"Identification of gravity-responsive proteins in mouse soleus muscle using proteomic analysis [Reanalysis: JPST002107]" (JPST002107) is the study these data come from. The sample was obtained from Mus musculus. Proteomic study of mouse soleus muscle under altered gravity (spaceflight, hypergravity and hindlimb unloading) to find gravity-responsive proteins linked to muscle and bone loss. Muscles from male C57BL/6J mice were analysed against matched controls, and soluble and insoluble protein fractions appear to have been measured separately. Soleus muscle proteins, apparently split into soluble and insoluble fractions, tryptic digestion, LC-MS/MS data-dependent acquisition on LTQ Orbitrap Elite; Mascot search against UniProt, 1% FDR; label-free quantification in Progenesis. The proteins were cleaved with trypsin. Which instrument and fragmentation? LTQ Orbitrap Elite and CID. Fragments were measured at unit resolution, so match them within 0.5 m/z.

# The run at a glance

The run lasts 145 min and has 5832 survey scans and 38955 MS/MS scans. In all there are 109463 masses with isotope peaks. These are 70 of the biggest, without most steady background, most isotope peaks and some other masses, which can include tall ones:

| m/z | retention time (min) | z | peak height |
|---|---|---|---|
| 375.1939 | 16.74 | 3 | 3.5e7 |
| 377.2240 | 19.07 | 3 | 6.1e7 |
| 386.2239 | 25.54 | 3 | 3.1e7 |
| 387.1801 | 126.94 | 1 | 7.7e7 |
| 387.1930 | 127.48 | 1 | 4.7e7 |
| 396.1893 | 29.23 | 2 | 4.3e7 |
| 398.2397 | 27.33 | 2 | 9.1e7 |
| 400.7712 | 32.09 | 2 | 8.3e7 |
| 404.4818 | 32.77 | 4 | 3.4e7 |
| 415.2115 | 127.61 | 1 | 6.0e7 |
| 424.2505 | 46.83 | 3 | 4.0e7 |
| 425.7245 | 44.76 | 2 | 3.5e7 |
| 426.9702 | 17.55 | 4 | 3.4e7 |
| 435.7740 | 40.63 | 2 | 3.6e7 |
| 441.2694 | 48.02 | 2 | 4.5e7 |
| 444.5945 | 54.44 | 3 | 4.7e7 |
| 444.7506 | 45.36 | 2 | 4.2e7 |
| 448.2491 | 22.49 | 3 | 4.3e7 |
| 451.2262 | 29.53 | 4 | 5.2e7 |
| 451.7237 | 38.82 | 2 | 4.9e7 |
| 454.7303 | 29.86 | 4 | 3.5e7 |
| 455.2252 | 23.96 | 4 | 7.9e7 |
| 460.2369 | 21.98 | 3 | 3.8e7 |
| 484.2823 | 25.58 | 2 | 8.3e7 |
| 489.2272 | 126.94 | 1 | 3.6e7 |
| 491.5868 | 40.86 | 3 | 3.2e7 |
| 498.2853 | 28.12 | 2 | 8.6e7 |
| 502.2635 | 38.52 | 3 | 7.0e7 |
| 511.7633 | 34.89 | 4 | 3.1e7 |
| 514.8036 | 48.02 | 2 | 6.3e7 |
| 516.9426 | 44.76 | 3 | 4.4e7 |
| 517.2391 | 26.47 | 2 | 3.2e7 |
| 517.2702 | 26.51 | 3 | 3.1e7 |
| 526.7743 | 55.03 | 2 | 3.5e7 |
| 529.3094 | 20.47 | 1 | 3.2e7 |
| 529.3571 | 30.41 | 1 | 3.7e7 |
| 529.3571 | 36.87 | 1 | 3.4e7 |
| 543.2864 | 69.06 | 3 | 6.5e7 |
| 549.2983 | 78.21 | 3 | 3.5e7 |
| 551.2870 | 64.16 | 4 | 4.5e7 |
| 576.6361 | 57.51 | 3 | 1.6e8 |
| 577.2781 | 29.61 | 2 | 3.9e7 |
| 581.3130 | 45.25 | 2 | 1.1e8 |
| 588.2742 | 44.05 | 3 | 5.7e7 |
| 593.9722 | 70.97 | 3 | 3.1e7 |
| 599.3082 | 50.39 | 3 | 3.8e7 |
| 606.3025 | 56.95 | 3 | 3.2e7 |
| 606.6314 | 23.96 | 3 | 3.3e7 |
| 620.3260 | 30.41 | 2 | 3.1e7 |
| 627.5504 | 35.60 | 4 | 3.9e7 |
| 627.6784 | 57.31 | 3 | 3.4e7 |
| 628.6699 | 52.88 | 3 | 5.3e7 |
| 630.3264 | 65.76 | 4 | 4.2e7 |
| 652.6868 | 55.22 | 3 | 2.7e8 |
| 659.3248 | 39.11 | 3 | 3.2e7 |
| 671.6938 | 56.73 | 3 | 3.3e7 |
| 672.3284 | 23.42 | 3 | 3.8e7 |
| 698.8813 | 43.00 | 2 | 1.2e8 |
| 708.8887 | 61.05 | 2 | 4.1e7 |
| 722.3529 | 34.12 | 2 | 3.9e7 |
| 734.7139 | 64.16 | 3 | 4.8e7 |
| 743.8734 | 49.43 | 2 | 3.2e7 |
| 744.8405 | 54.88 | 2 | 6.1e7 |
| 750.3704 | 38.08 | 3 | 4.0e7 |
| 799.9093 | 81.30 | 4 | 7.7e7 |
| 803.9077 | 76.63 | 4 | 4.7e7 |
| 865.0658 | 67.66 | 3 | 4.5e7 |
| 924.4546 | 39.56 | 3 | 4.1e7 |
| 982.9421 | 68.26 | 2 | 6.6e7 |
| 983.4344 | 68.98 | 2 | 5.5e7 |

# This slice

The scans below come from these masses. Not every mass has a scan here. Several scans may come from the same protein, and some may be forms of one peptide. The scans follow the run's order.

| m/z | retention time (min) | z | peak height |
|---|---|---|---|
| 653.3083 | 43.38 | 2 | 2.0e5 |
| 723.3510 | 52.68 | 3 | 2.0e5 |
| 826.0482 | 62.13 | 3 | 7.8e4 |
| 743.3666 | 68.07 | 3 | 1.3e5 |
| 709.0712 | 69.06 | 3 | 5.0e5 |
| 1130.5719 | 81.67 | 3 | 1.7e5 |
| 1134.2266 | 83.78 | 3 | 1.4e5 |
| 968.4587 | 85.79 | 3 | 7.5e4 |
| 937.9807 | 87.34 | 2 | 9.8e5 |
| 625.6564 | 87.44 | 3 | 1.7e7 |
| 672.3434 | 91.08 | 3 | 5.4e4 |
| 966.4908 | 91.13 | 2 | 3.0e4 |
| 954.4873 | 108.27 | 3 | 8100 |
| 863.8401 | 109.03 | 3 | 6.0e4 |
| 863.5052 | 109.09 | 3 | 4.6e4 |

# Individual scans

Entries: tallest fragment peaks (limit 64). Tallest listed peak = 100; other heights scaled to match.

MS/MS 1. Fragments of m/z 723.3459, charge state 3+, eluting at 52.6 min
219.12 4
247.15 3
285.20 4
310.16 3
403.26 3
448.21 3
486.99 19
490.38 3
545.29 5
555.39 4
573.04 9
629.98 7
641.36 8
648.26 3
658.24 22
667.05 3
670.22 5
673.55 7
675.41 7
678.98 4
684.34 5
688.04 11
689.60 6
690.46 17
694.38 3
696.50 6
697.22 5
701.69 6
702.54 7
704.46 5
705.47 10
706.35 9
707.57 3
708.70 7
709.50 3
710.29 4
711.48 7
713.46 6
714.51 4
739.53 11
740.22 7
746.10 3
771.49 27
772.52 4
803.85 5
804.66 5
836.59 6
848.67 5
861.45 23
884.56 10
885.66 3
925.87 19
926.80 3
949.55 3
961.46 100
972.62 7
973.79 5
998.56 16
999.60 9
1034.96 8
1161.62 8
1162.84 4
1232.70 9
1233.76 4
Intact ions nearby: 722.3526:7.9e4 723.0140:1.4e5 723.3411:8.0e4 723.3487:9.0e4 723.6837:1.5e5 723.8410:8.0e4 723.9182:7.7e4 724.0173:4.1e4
Marked peaks:
* 219.12 = a2
* 247.15 = b2
* 486.99 = y9^2
* 545.29 = b5-NH3
* 573.04 = y11^2
* 641.36 = y18^3
* 658.24 = y13^2
* 690.46 = y19^3
* 739.53 = y14^2
* 803.85 = y15^2
* 861.45 = y16^2
* 925.87 = y17^2
* 961.46 = y18^2
* 972.62 = y9
* 973.79 = y9 M+1
* 1034.96 = y19^2
Possible peptides:
- VFAEN(deam)EYGIGDPGETRDAVK	moderate
From: Titin (Ttn, A2ASS6), if the peptide is right

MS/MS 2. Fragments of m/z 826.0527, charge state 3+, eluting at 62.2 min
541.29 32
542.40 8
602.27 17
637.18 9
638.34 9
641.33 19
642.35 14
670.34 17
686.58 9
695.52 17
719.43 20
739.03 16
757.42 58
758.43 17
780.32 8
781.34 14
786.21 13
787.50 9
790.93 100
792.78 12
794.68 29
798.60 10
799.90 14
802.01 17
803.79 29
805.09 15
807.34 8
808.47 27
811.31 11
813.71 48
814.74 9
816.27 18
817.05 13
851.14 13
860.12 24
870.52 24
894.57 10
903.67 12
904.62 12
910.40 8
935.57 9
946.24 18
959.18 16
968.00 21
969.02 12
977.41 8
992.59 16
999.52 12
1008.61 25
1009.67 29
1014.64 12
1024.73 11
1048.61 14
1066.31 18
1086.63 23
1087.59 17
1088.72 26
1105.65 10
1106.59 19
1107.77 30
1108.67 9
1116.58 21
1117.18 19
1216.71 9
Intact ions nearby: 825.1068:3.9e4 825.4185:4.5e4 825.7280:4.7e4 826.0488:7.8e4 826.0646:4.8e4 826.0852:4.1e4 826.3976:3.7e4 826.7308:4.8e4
Marked peaks:
* 541.29 = y5
* 542.40 = y5 M+1
* 637.18 = y11^2
* 670.34 = y6
* 757.42 = y7
* 758.43 = y7 M+1
* 803.79 = b14^2
* 870.52 = y8
* 999.52 = y9
* 1086.63 = y10
* 1087.59 = y10 M+1
* 1117.18 = b20^2
Possible peptides:
- VKC(cam)EN(deam)LGGESEWSEISEPVTPK	low
- VKC(cam)ENLGGESEWSEISEPVTPK isolated at M+1	very low
From: Titin (Ttn, A2ASS6), if the peptide is right

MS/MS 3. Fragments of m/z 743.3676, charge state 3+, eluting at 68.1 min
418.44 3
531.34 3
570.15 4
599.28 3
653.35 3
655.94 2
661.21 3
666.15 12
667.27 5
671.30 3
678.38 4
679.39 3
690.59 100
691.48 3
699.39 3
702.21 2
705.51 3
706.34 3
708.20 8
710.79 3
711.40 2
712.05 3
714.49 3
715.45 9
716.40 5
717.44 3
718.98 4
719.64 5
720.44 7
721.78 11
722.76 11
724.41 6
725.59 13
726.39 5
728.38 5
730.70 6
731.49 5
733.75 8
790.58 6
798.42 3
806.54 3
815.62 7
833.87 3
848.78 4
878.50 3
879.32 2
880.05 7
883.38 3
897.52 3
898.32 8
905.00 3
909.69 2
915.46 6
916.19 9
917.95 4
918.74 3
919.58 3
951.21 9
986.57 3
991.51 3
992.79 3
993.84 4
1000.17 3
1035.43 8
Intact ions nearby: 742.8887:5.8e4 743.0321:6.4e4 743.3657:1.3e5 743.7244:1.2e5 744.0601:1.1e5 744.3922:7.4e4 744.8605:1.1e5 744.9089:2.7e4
Marked peaks:
* 666.15 = y11^2
* 690.59 = y19^3 or b14^2
* 715.45 = y12^2
* 725.59 = b15-H2O^2
* 798.42 = b9
* 897.52 = b10
* 951.21 = y17^2
* 1035.43 = y19^2
Possible peptides:
- ASPAAAEEAVPEWASC(cam)LKSPR isolated at M+1	high
From: Synaptopodin (Synpo, Q8CC35)

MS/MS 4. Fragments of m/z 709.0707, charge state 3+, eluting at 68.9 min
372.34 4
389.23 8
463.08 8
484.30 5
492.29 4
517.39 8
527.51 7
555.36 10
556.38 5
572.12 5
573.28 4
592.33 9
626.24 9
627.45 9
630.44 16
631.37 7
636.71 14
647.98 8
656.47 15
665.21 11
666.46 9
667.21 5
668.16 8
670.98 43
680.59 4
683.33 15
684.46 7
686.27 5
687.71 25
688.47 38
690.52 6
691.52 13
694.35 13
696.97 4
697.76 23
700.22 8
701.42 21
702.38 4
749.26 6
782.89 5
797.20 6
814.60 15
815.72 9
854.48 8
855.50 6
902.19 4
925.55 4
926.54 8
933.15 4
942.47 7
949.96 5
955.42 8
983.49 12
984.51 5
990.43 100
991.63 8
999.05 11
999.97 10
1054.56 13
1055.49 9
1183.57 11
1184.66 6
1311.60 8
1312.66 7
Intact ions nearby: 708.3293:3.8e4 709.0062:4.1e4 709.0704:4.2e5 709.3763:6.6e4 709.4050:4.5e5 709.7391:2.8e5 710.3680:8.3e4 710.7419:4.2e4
Marked peaks:
* 656.47 = y12^2
* 670.98 = y19^3
* 680.59 = y6-H2O
* 683.33 = b7-H2O
* 701.42 = b7
* 702.38 = b7 M+1
* 925.55 = y8
* 926.54 = b18^2
* 1054.56 = y9
* 1055.49 = y9 M+1
Possible peptides:
- NASSLLDLLGSENLKAKPVR	high
From: protein-glutamine gamma-glutamyltransferase (Tgm7, A2ART8)

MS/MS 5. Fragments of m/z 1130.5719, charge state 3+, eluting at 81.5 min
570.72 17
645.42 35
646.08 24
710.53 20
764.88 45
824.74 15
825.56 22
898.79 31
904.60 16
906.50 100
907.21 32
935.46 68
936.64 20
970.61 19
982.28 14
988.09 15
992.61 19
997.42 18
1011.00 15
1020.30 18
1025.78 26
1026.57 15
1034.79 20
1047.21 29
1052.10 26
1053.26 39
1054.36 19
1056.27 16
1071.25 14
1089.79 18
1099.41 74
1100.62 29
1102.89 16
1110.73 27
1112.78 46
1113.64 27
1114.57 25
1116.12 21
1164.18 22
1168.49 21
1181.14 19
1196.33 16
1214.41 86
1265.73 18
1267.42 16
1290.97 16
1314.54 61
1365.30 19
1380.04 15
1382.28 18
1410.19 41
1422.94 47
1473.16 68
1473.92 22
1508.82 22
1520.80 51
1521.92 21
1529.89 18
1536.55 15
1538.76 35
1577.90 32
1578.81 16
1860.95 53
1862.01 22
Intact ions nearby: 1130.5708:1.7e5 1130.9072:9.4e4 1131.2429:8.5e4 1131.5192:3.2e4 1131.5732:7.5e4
Marked peaks:
* 645.42 = y11^2
* 764.88 = y14^2
* 898.79 = y8
* 906.50 = y17^2
* 935.46 = y18^2
* 970.61 = y19^2
* 1099.41 = b22^2 or y21^2
* 1164.18 = y22^2 or b23-H2O^2
* 1214.41 = y23^2
* 1314.54 = y25^2
* 1365.30 = y26^2
* 1422.94 = y27^2
* 1473.16 = y28^2
* 1508.82 = b29^2
* 1529.89 = y29-H2O^2
* 1538.76 = y29^2
Possible peptides:
- DVVMTDTSITEEQ(deam)AGPGEPAAPFFISKPVVQK	moderate
- DVVMTDTSITEEQAGPGEPAAPFFISKPVVQK isolated at M+1	very low
From: Titin (Ttn, A2ASS6), if the peptide is right

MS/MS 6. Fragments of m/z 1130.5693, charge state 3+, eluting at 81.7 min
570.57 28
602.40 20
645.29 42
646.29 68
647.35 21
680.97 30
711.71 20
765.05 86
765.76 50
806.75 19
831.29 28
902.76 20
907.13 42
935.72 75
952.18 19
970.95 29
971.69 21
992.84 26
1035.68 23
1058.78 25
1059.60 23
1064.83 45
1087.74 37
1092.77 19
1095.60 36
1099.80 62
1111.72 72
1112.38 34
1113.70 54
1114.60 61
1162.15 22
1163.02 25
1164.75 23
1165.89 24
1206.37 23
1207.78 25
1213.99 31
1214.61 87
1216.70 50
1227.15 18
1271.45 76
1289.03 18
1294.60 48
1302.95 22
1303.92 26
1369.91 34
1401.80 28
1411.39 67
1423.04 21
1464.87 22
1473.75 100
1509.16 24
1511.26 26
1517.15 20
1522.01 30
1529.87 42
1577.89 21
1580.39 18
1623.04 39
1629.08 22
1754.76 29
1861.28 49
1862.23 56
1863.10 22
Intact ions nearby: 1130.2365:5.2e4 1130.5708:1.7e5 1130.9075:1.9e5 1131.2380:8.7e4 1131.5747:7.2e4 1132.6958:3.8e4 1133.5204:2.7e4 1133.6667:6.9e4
Marked peaks:
* 765.76 = y14^2
* 831.29 = b8-H2O
* 907.13 = y17^2
* 935.72 = y18^2
* 1099.80 = y21^2
* 1214.61 = y23^2
* 1271.45 = y24^2
* 1302.95 = b25^2
* 1423.04 = y27^2
* 1529.87 = y14
* 1577.89 = b15
Possible peptides:
- DVVMTDTSITEEQAGPGEPAAPFFISKPVVQ(deam)K	low
From: Titin (Ttn, A2ASS6), if the peptide is right

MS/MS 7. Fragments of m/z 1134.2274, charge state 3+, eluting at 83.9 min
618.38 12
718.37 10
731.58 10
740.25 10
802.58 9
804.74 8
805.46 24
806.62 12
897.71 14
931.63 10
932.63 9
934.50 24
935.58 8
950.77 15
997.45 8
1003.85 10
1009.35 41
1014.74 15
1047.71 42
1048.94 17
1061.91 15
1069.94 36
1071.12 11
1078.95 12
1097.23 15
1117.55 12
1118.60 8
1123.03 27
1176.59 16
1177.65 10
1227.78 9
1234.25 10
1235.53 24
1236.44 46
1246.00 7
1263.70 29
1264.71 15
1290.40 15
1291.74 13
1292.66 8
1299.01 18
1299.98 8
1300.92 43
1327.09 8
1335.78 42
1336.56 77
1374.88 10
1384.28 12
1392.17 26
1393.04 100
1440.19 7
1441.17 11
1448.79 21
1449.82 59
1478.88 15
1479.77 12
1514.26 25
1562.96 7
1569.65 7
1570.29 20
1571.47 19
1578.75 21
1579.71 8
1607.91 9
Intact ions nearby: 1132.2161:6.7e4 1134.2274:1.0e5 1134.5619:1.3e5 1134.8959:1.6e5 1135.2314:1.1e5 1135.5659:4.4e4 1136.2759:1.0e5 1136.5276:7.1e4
Marked peaks:
* 618.38 = b5
* 802.58 = b7
* 805.46 = y7
* 806.62 = y7 M+1
* 997.45 = b18^2
* 1299.01 = b23^2
* 1336.56 = y11
* 1392.17 = y25^2
* 1393.04 = b25^2
Possible peptides:
- FEDILSPAEYDALESPSEAFR(cit)KVTSEDILK	very low
From: DNA-directed RNA polymerase I subunit RPA49 (Polr1e, Q8K202), if the peptide is right

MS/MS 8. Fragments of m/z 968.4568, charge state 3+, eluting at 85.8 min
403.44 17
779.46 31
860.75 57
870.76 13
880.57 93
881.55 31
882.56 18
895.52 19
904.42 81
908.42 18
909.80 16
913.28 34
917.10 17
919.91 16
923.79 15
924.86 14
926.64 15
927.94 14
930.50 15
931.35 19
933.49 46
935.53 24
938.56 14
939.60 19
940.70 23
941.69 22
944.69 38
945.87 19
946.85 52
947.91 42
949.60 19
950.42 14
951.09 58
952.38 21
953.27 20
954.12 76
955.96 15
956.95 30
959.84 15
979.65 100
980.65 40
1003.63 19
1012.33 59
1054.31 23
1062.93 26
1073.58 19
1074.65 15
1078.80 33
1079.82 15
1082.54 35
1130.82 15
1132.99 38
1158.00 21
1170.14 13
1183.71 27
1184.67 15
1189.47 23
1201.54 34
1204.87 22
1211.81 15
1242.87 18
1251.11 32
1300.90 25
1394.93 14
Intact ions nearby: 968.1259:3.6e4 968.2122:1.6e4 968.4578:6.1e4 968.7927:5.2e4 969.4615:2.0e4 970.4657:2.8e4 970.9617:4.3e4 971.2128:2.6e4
Marked peaks: nothing assigned
Possible peptides: no peptide assigned

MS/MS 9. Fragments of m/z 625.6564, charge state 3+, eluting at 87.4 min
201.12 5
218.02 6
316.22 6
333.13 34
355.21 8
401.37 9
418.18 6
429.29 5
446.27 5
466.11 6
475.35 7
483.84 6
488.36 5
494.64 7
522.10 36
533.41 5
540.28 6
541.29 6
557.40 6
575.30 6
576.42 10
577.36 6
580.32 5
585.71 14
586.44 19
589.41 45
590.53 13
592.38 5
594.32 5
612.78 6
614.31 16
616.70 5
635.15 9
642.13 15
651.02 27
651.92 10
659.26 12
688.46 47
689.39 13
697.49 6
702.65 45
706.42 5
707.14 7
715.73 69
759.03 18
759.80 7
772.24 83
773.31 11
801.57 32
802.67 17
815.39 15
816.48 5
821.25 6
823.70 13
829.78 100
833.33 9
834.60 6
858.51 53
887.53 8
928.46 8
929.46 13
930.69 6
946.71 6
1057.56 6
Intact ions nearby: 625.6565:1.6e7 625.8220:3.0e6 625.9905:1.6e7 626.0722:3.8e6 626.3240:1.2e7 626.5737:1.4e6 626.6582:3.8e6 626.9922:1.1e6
Marked peaks:
* 218.02 = b2
* 333.13 = b3
* 401.37 = y7^2
* 418.18 = a4
* 446.27 = b4
* 488.36 = y4
* 522.10 = y9^2
* 575.30 = b5
* 586.44 = y10^2
* 589.41 = y5
* 590.53 = y5 M+1
* 594.32 = b10^2
* 635.15 = b11-H2O^2
* 642.13 = y11-H2O^2
* 651.02 = y11^2
* 688.46 = y6
* 689.39 = y6 M+1
* 715.73 = y12^2
* 772.24 = y13^2
* 801.57 = y7
* 802.67 = y7 M+1
* 815.39 = b7-H2O
* 816.48 = b7-H2O M+1
* 829.78 = y14^2
* 833.33 = b7
* 928.46 = b8-H2O
Possible peptides:
- C(cam)GDLEEELKIVTNNLK	very high
From: Tropomyosin beta chain (Tpm2, P58774)

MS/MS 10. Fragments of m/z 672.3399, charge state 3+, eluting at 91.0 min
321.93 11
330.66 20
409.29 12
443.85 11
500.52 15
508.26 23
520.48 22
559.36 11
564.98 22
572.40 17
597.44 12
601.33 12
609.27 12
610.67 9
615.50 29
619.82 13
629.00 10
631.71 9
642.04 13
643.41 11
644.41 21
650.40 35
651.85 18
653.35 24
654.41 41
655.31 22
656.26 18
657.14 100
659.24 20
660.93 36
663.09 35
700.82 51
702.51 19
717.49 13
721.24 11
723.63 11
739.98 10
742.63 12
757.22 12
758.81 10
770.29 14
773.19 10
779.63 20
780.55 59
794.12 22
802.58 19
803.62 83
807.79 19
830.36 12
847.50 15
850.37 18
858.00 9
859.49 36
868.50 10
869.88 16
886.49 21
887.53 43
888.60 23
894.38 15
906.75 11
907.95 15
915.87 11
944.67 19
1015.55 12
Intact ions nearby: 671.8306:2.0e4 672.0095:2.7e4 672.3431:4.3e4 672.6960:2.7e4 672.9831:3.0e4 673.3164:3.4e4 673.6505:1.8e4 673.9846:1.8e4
Marked peaks:
* 409.29 = y3
* 443.85 = b9^2
* 500.52 = b10^2
* 564.98 = b11^2
* 572.40 = y4
* 597.44 = b6-H2O
* 615.50 = b6
* 650.40 = y11^2
* 700.82 = y12^2
* 830.36 = y6
* 847.50 = b16^2
* 886.49 = b9
* 887.53 = y7
* 888.60 = y7 M+1
Possible peptides:
- VTEATITGLIQ(deam)GEEYSFR	low
- VTEATITGLIQGEEYSFR isolated at M+1	very low
From: Titin (Ttn, A2ASS6), if the peptide is right

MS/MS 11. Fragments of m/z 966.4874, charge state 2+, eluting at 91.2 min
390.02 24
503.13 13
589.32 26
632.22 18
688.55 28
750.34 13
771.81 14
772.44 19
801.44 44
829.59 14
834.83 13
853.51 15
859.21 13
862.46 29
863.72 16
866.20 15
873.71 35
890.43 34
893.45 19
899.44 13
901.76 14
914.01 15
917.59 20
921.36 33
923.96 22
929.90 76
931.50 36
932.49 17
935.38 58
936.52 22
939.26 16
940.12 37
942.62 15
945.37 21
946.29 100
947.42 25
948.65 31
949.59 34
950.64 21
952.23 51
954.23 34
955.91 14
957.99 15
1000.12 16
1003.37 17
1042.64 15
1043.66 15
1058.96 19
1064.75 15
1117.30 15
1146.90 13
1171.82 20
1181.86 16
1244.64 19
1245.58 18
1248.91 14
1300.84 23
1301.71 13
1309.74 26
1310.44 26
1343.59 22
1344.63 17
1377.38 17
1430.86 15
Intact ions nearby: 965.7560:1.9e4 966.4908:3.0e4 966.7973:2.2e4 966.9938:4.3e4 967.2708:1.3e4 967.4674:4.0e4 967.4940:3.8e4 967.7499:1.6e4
Relative to scan 9, the neutral mass is about 57.01 Da heavier. The peaks in common include that scan's y5, y6, y7 and y14^2. Moved by the same mass: that scan's b3 to 390.02, b4 to 503.13, b5 to 632.22, b7 to 890.43.
Marked peaks:
* 390.02 = b3
* 503.13 = b4
* 589.32 = y5
* 632.22 = b5
* 688.55 = y6
* 801.44 = y7
* 829.59 = y14^2
* 862.46 = a7
* 890.43 = b7
* 929.90 = y8
* 1003.37 = b8
* 1042.64 = y9
* 1171.82 = y10
* 1244.64 = b10
* 1245.58 = b10 M+1
* 1300.84 = y11
* 1301.71 = y11 M+1
* 1343.59 = b11
* 1344.63 = b11 M+1
Possible peptides:
- (cam)-C(cam)GDLEEELKIVTNNLK	moderate
From: Tropomyosin beta chain (Tpm2, P58774), if the peptide is right

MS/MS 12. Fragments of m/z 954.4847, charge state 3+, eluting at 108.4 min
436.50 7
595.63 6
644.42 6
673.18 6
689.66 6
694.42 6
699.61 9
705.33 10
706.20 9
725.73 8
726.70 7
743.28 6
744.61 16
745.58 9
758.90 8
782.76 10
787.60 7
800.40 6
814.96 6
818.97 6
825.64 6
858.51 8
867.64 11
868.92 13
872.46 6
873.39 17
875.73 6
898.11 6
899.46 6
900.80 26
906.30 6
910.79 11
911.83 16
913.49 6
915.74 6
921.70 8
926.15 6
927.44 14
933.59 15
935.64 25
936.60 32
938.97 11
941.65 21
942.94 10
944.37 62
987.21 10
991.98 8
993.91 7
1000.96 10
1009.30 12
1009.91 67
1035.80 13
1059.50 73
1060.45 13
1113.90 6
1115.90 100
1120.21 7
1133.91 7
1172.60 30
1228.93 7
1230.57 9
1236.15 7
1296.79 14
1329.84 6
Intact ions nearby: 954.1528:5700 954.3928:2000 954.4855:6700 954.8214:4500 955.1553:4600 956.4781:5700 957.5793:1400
Marked peaks:
* 744.61 = b7 or y20^3
* 787.60 = y14^2
* 900.80 = y16^2
* 935.64 = y17-H2O^2
* 938.97 = b18-H2O^2
* 944.37 = y17^2
* 1000.96 = y18-H2O^2
* 1009.91 = y18^2
* 1059.50 = y19^2
* 1115.90 = y20^2
Possible peptides:
- TTSDLLLVMSNLYSLN(deam)AGSLTM(ox)SEKR	very low
- TTSDLLLVMSN(deam)LYSLNAGSLTM(ox)SEKR	very low
- TTSDLLLVM(ox)SN(deam)LYSLNAGSLTMSEKR	very low
From: UTP--glucose-1-phosphate uridylyltransferase (Ugp2, Q91ZJ5), if the peptide is right

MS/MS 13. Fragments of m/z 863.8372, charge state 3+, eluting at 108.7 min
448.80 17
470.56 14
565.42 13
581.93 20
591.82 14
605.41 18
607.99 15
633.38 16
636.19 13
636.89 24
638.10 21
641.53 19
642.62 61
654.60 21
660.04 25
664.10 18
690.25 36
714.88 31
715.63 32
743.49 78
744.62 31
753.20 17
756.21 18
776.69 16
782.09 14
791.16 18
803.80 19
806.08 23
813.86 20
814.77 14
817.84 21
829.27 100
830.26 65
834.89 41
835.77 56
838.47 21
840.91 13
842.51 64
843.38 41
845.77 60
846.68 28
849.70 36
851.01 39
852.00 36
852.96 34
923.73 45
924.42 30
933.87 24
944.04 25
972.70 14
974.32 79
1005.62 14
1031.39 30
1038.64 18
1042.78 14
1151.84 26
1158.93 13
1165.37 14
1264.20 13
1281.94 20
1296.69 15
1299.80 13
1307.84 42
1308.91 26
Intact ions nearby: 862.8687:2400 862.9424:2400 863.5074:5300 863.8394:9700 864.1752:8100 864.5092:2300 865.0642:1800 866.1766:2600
Marked peaks:
* 641.53 = y13^2
* 642.62 = y6
* 654.60 = b15^2
* 743.49 = y7
* 744.62 = y7 M+1
* 817.84 = b19^2
* 842.51 = y8
* 843.38 = y8 M+1
* 923.73 = b21^2
* 974.32 = b22^2
* 1042.78 = y10
* 1151.84 = b13
* 1165.37 = b26^2
* 1281.94 = y13
* 1307.84 = b15
* 1308.91 = b15 M+1
Possible peptides:
- VGGINLLTAGALAGVPAASLVTPADVIK isolated at M+1	moderate
- VGGIN(deam)LLTAGALAGVPAASLVTPADVIK	very low
From: Electrogenic aspartate/glutamate antiporter SLC25A12, mitochondrial (Slc25a12, Q8BH59)

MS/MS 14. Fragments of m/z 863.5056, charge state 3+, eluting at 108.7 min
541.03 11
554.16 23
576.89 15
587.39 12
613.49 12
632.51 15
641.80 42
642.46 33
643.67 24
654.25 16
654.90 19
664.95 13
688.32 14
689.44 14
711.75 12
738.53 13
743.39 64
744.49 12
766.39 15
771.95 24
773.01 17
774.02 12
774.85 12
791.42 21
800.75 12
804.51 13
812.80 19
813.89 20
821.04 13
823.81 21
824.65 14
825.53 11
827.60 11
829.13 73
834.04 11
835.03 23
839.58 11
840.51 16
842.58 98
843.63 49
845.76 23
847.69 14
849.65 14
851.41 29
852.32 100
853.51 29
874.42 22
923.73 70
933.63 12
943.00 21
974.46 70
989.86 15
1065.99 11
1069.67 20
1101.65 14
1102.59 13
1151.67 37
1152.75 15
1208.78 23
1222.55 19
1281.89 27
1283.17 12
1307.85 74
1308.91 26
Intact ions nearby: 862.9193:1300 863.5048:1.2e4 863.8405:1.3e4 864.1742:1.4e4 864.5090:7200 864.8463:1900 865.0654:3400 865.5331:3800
Marked peaks:
* 642.46 = y6
* 738.53 = b17^2
* 743.39 = y7
* 744.49 = y7 M+1
* 839.58 = b9
* 842.58 = y8
* 843.63 = y8 M+1
* 923.73 = b21^2
* 974.46 = b22^2
* 1151.67 = b13
* 1152.75 = b13 M+1
* 1208.78 = b14
* 1281.89 = y13
* 1307.85 = b15
* 1308.91 = b15 M+1
Possible peptides:
- VGGINLLTAGALAGVPAASLVTPADVIK	high
From: Electrogenic aspartate/glutamate antiporter SLC25A12, mitochondrial (Slc25a12, Q8BH59)

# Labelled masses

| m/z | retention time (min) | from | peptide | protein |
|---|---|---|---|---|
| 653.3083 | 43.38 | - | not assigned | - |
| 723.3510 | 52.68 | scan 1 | VFAEN(deam)EYGIGDPGETRDAVK (uncertain) | Ttn, if the peptide is right |
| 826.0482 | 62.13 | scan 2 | VKC(cam)EN(deam)LGGESEWSEISEPVTPK (uncertain) | Ttn, if the peptide is right |
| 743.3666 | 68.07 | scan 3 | ASPAAAEEAVPEWASC(cam)LKSPR isolated at M+1 | Synpo |
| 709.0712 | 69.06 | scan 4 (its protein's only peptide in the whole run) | NASSLLDLLGSENLKAKPVR | Tgm7 (rests on one peptide) |
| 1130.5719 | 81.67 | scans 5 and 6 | DVVMTDTSITEEQ(deam)AGPGEPAAPFFISKPVVQK (uncertain) | Ttn, if the peptide is right |
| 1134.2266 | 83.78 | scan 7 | FEDILSPAEYDALESPSEAFR(cit)KVTSEDILK (only a guess) | Polr1e, if the peptide is right |
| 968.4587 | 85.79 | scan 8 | not assigned | - |
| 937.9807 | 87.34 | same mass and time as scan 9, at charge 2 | C(cam)GDLEEELKIVTNNLK | Tpm2 |
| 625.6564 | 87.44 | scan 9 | C(cam)GDLEEELKIVTNNLK | Tpm2 |
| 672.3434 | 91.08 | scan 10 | VTEATITGLIQ(deam)GEEYSFR (only a guess) | Ttn, if the peptide is right |
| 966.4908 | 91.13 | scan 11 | (cam)-C(cam)GDLEEELKIVTNNLK (uncertain) | Tpm2, if the peptide is right |
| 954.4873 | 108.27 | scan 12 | TTSDLLLVMSNLYSLN(deam)AGSLTM(ox)SEKR (only a guess) | Ugp2, if the peptide is right |
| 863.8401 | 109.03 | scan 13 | VGGINLLTAGALAGVPAASLVTPADVIK isolated at M+1 (uncertain) | Slc25a12 |
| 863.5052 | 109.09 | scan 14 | VGGINLLTAGALAGVPAASLVTPADVIK | Slc25a12 |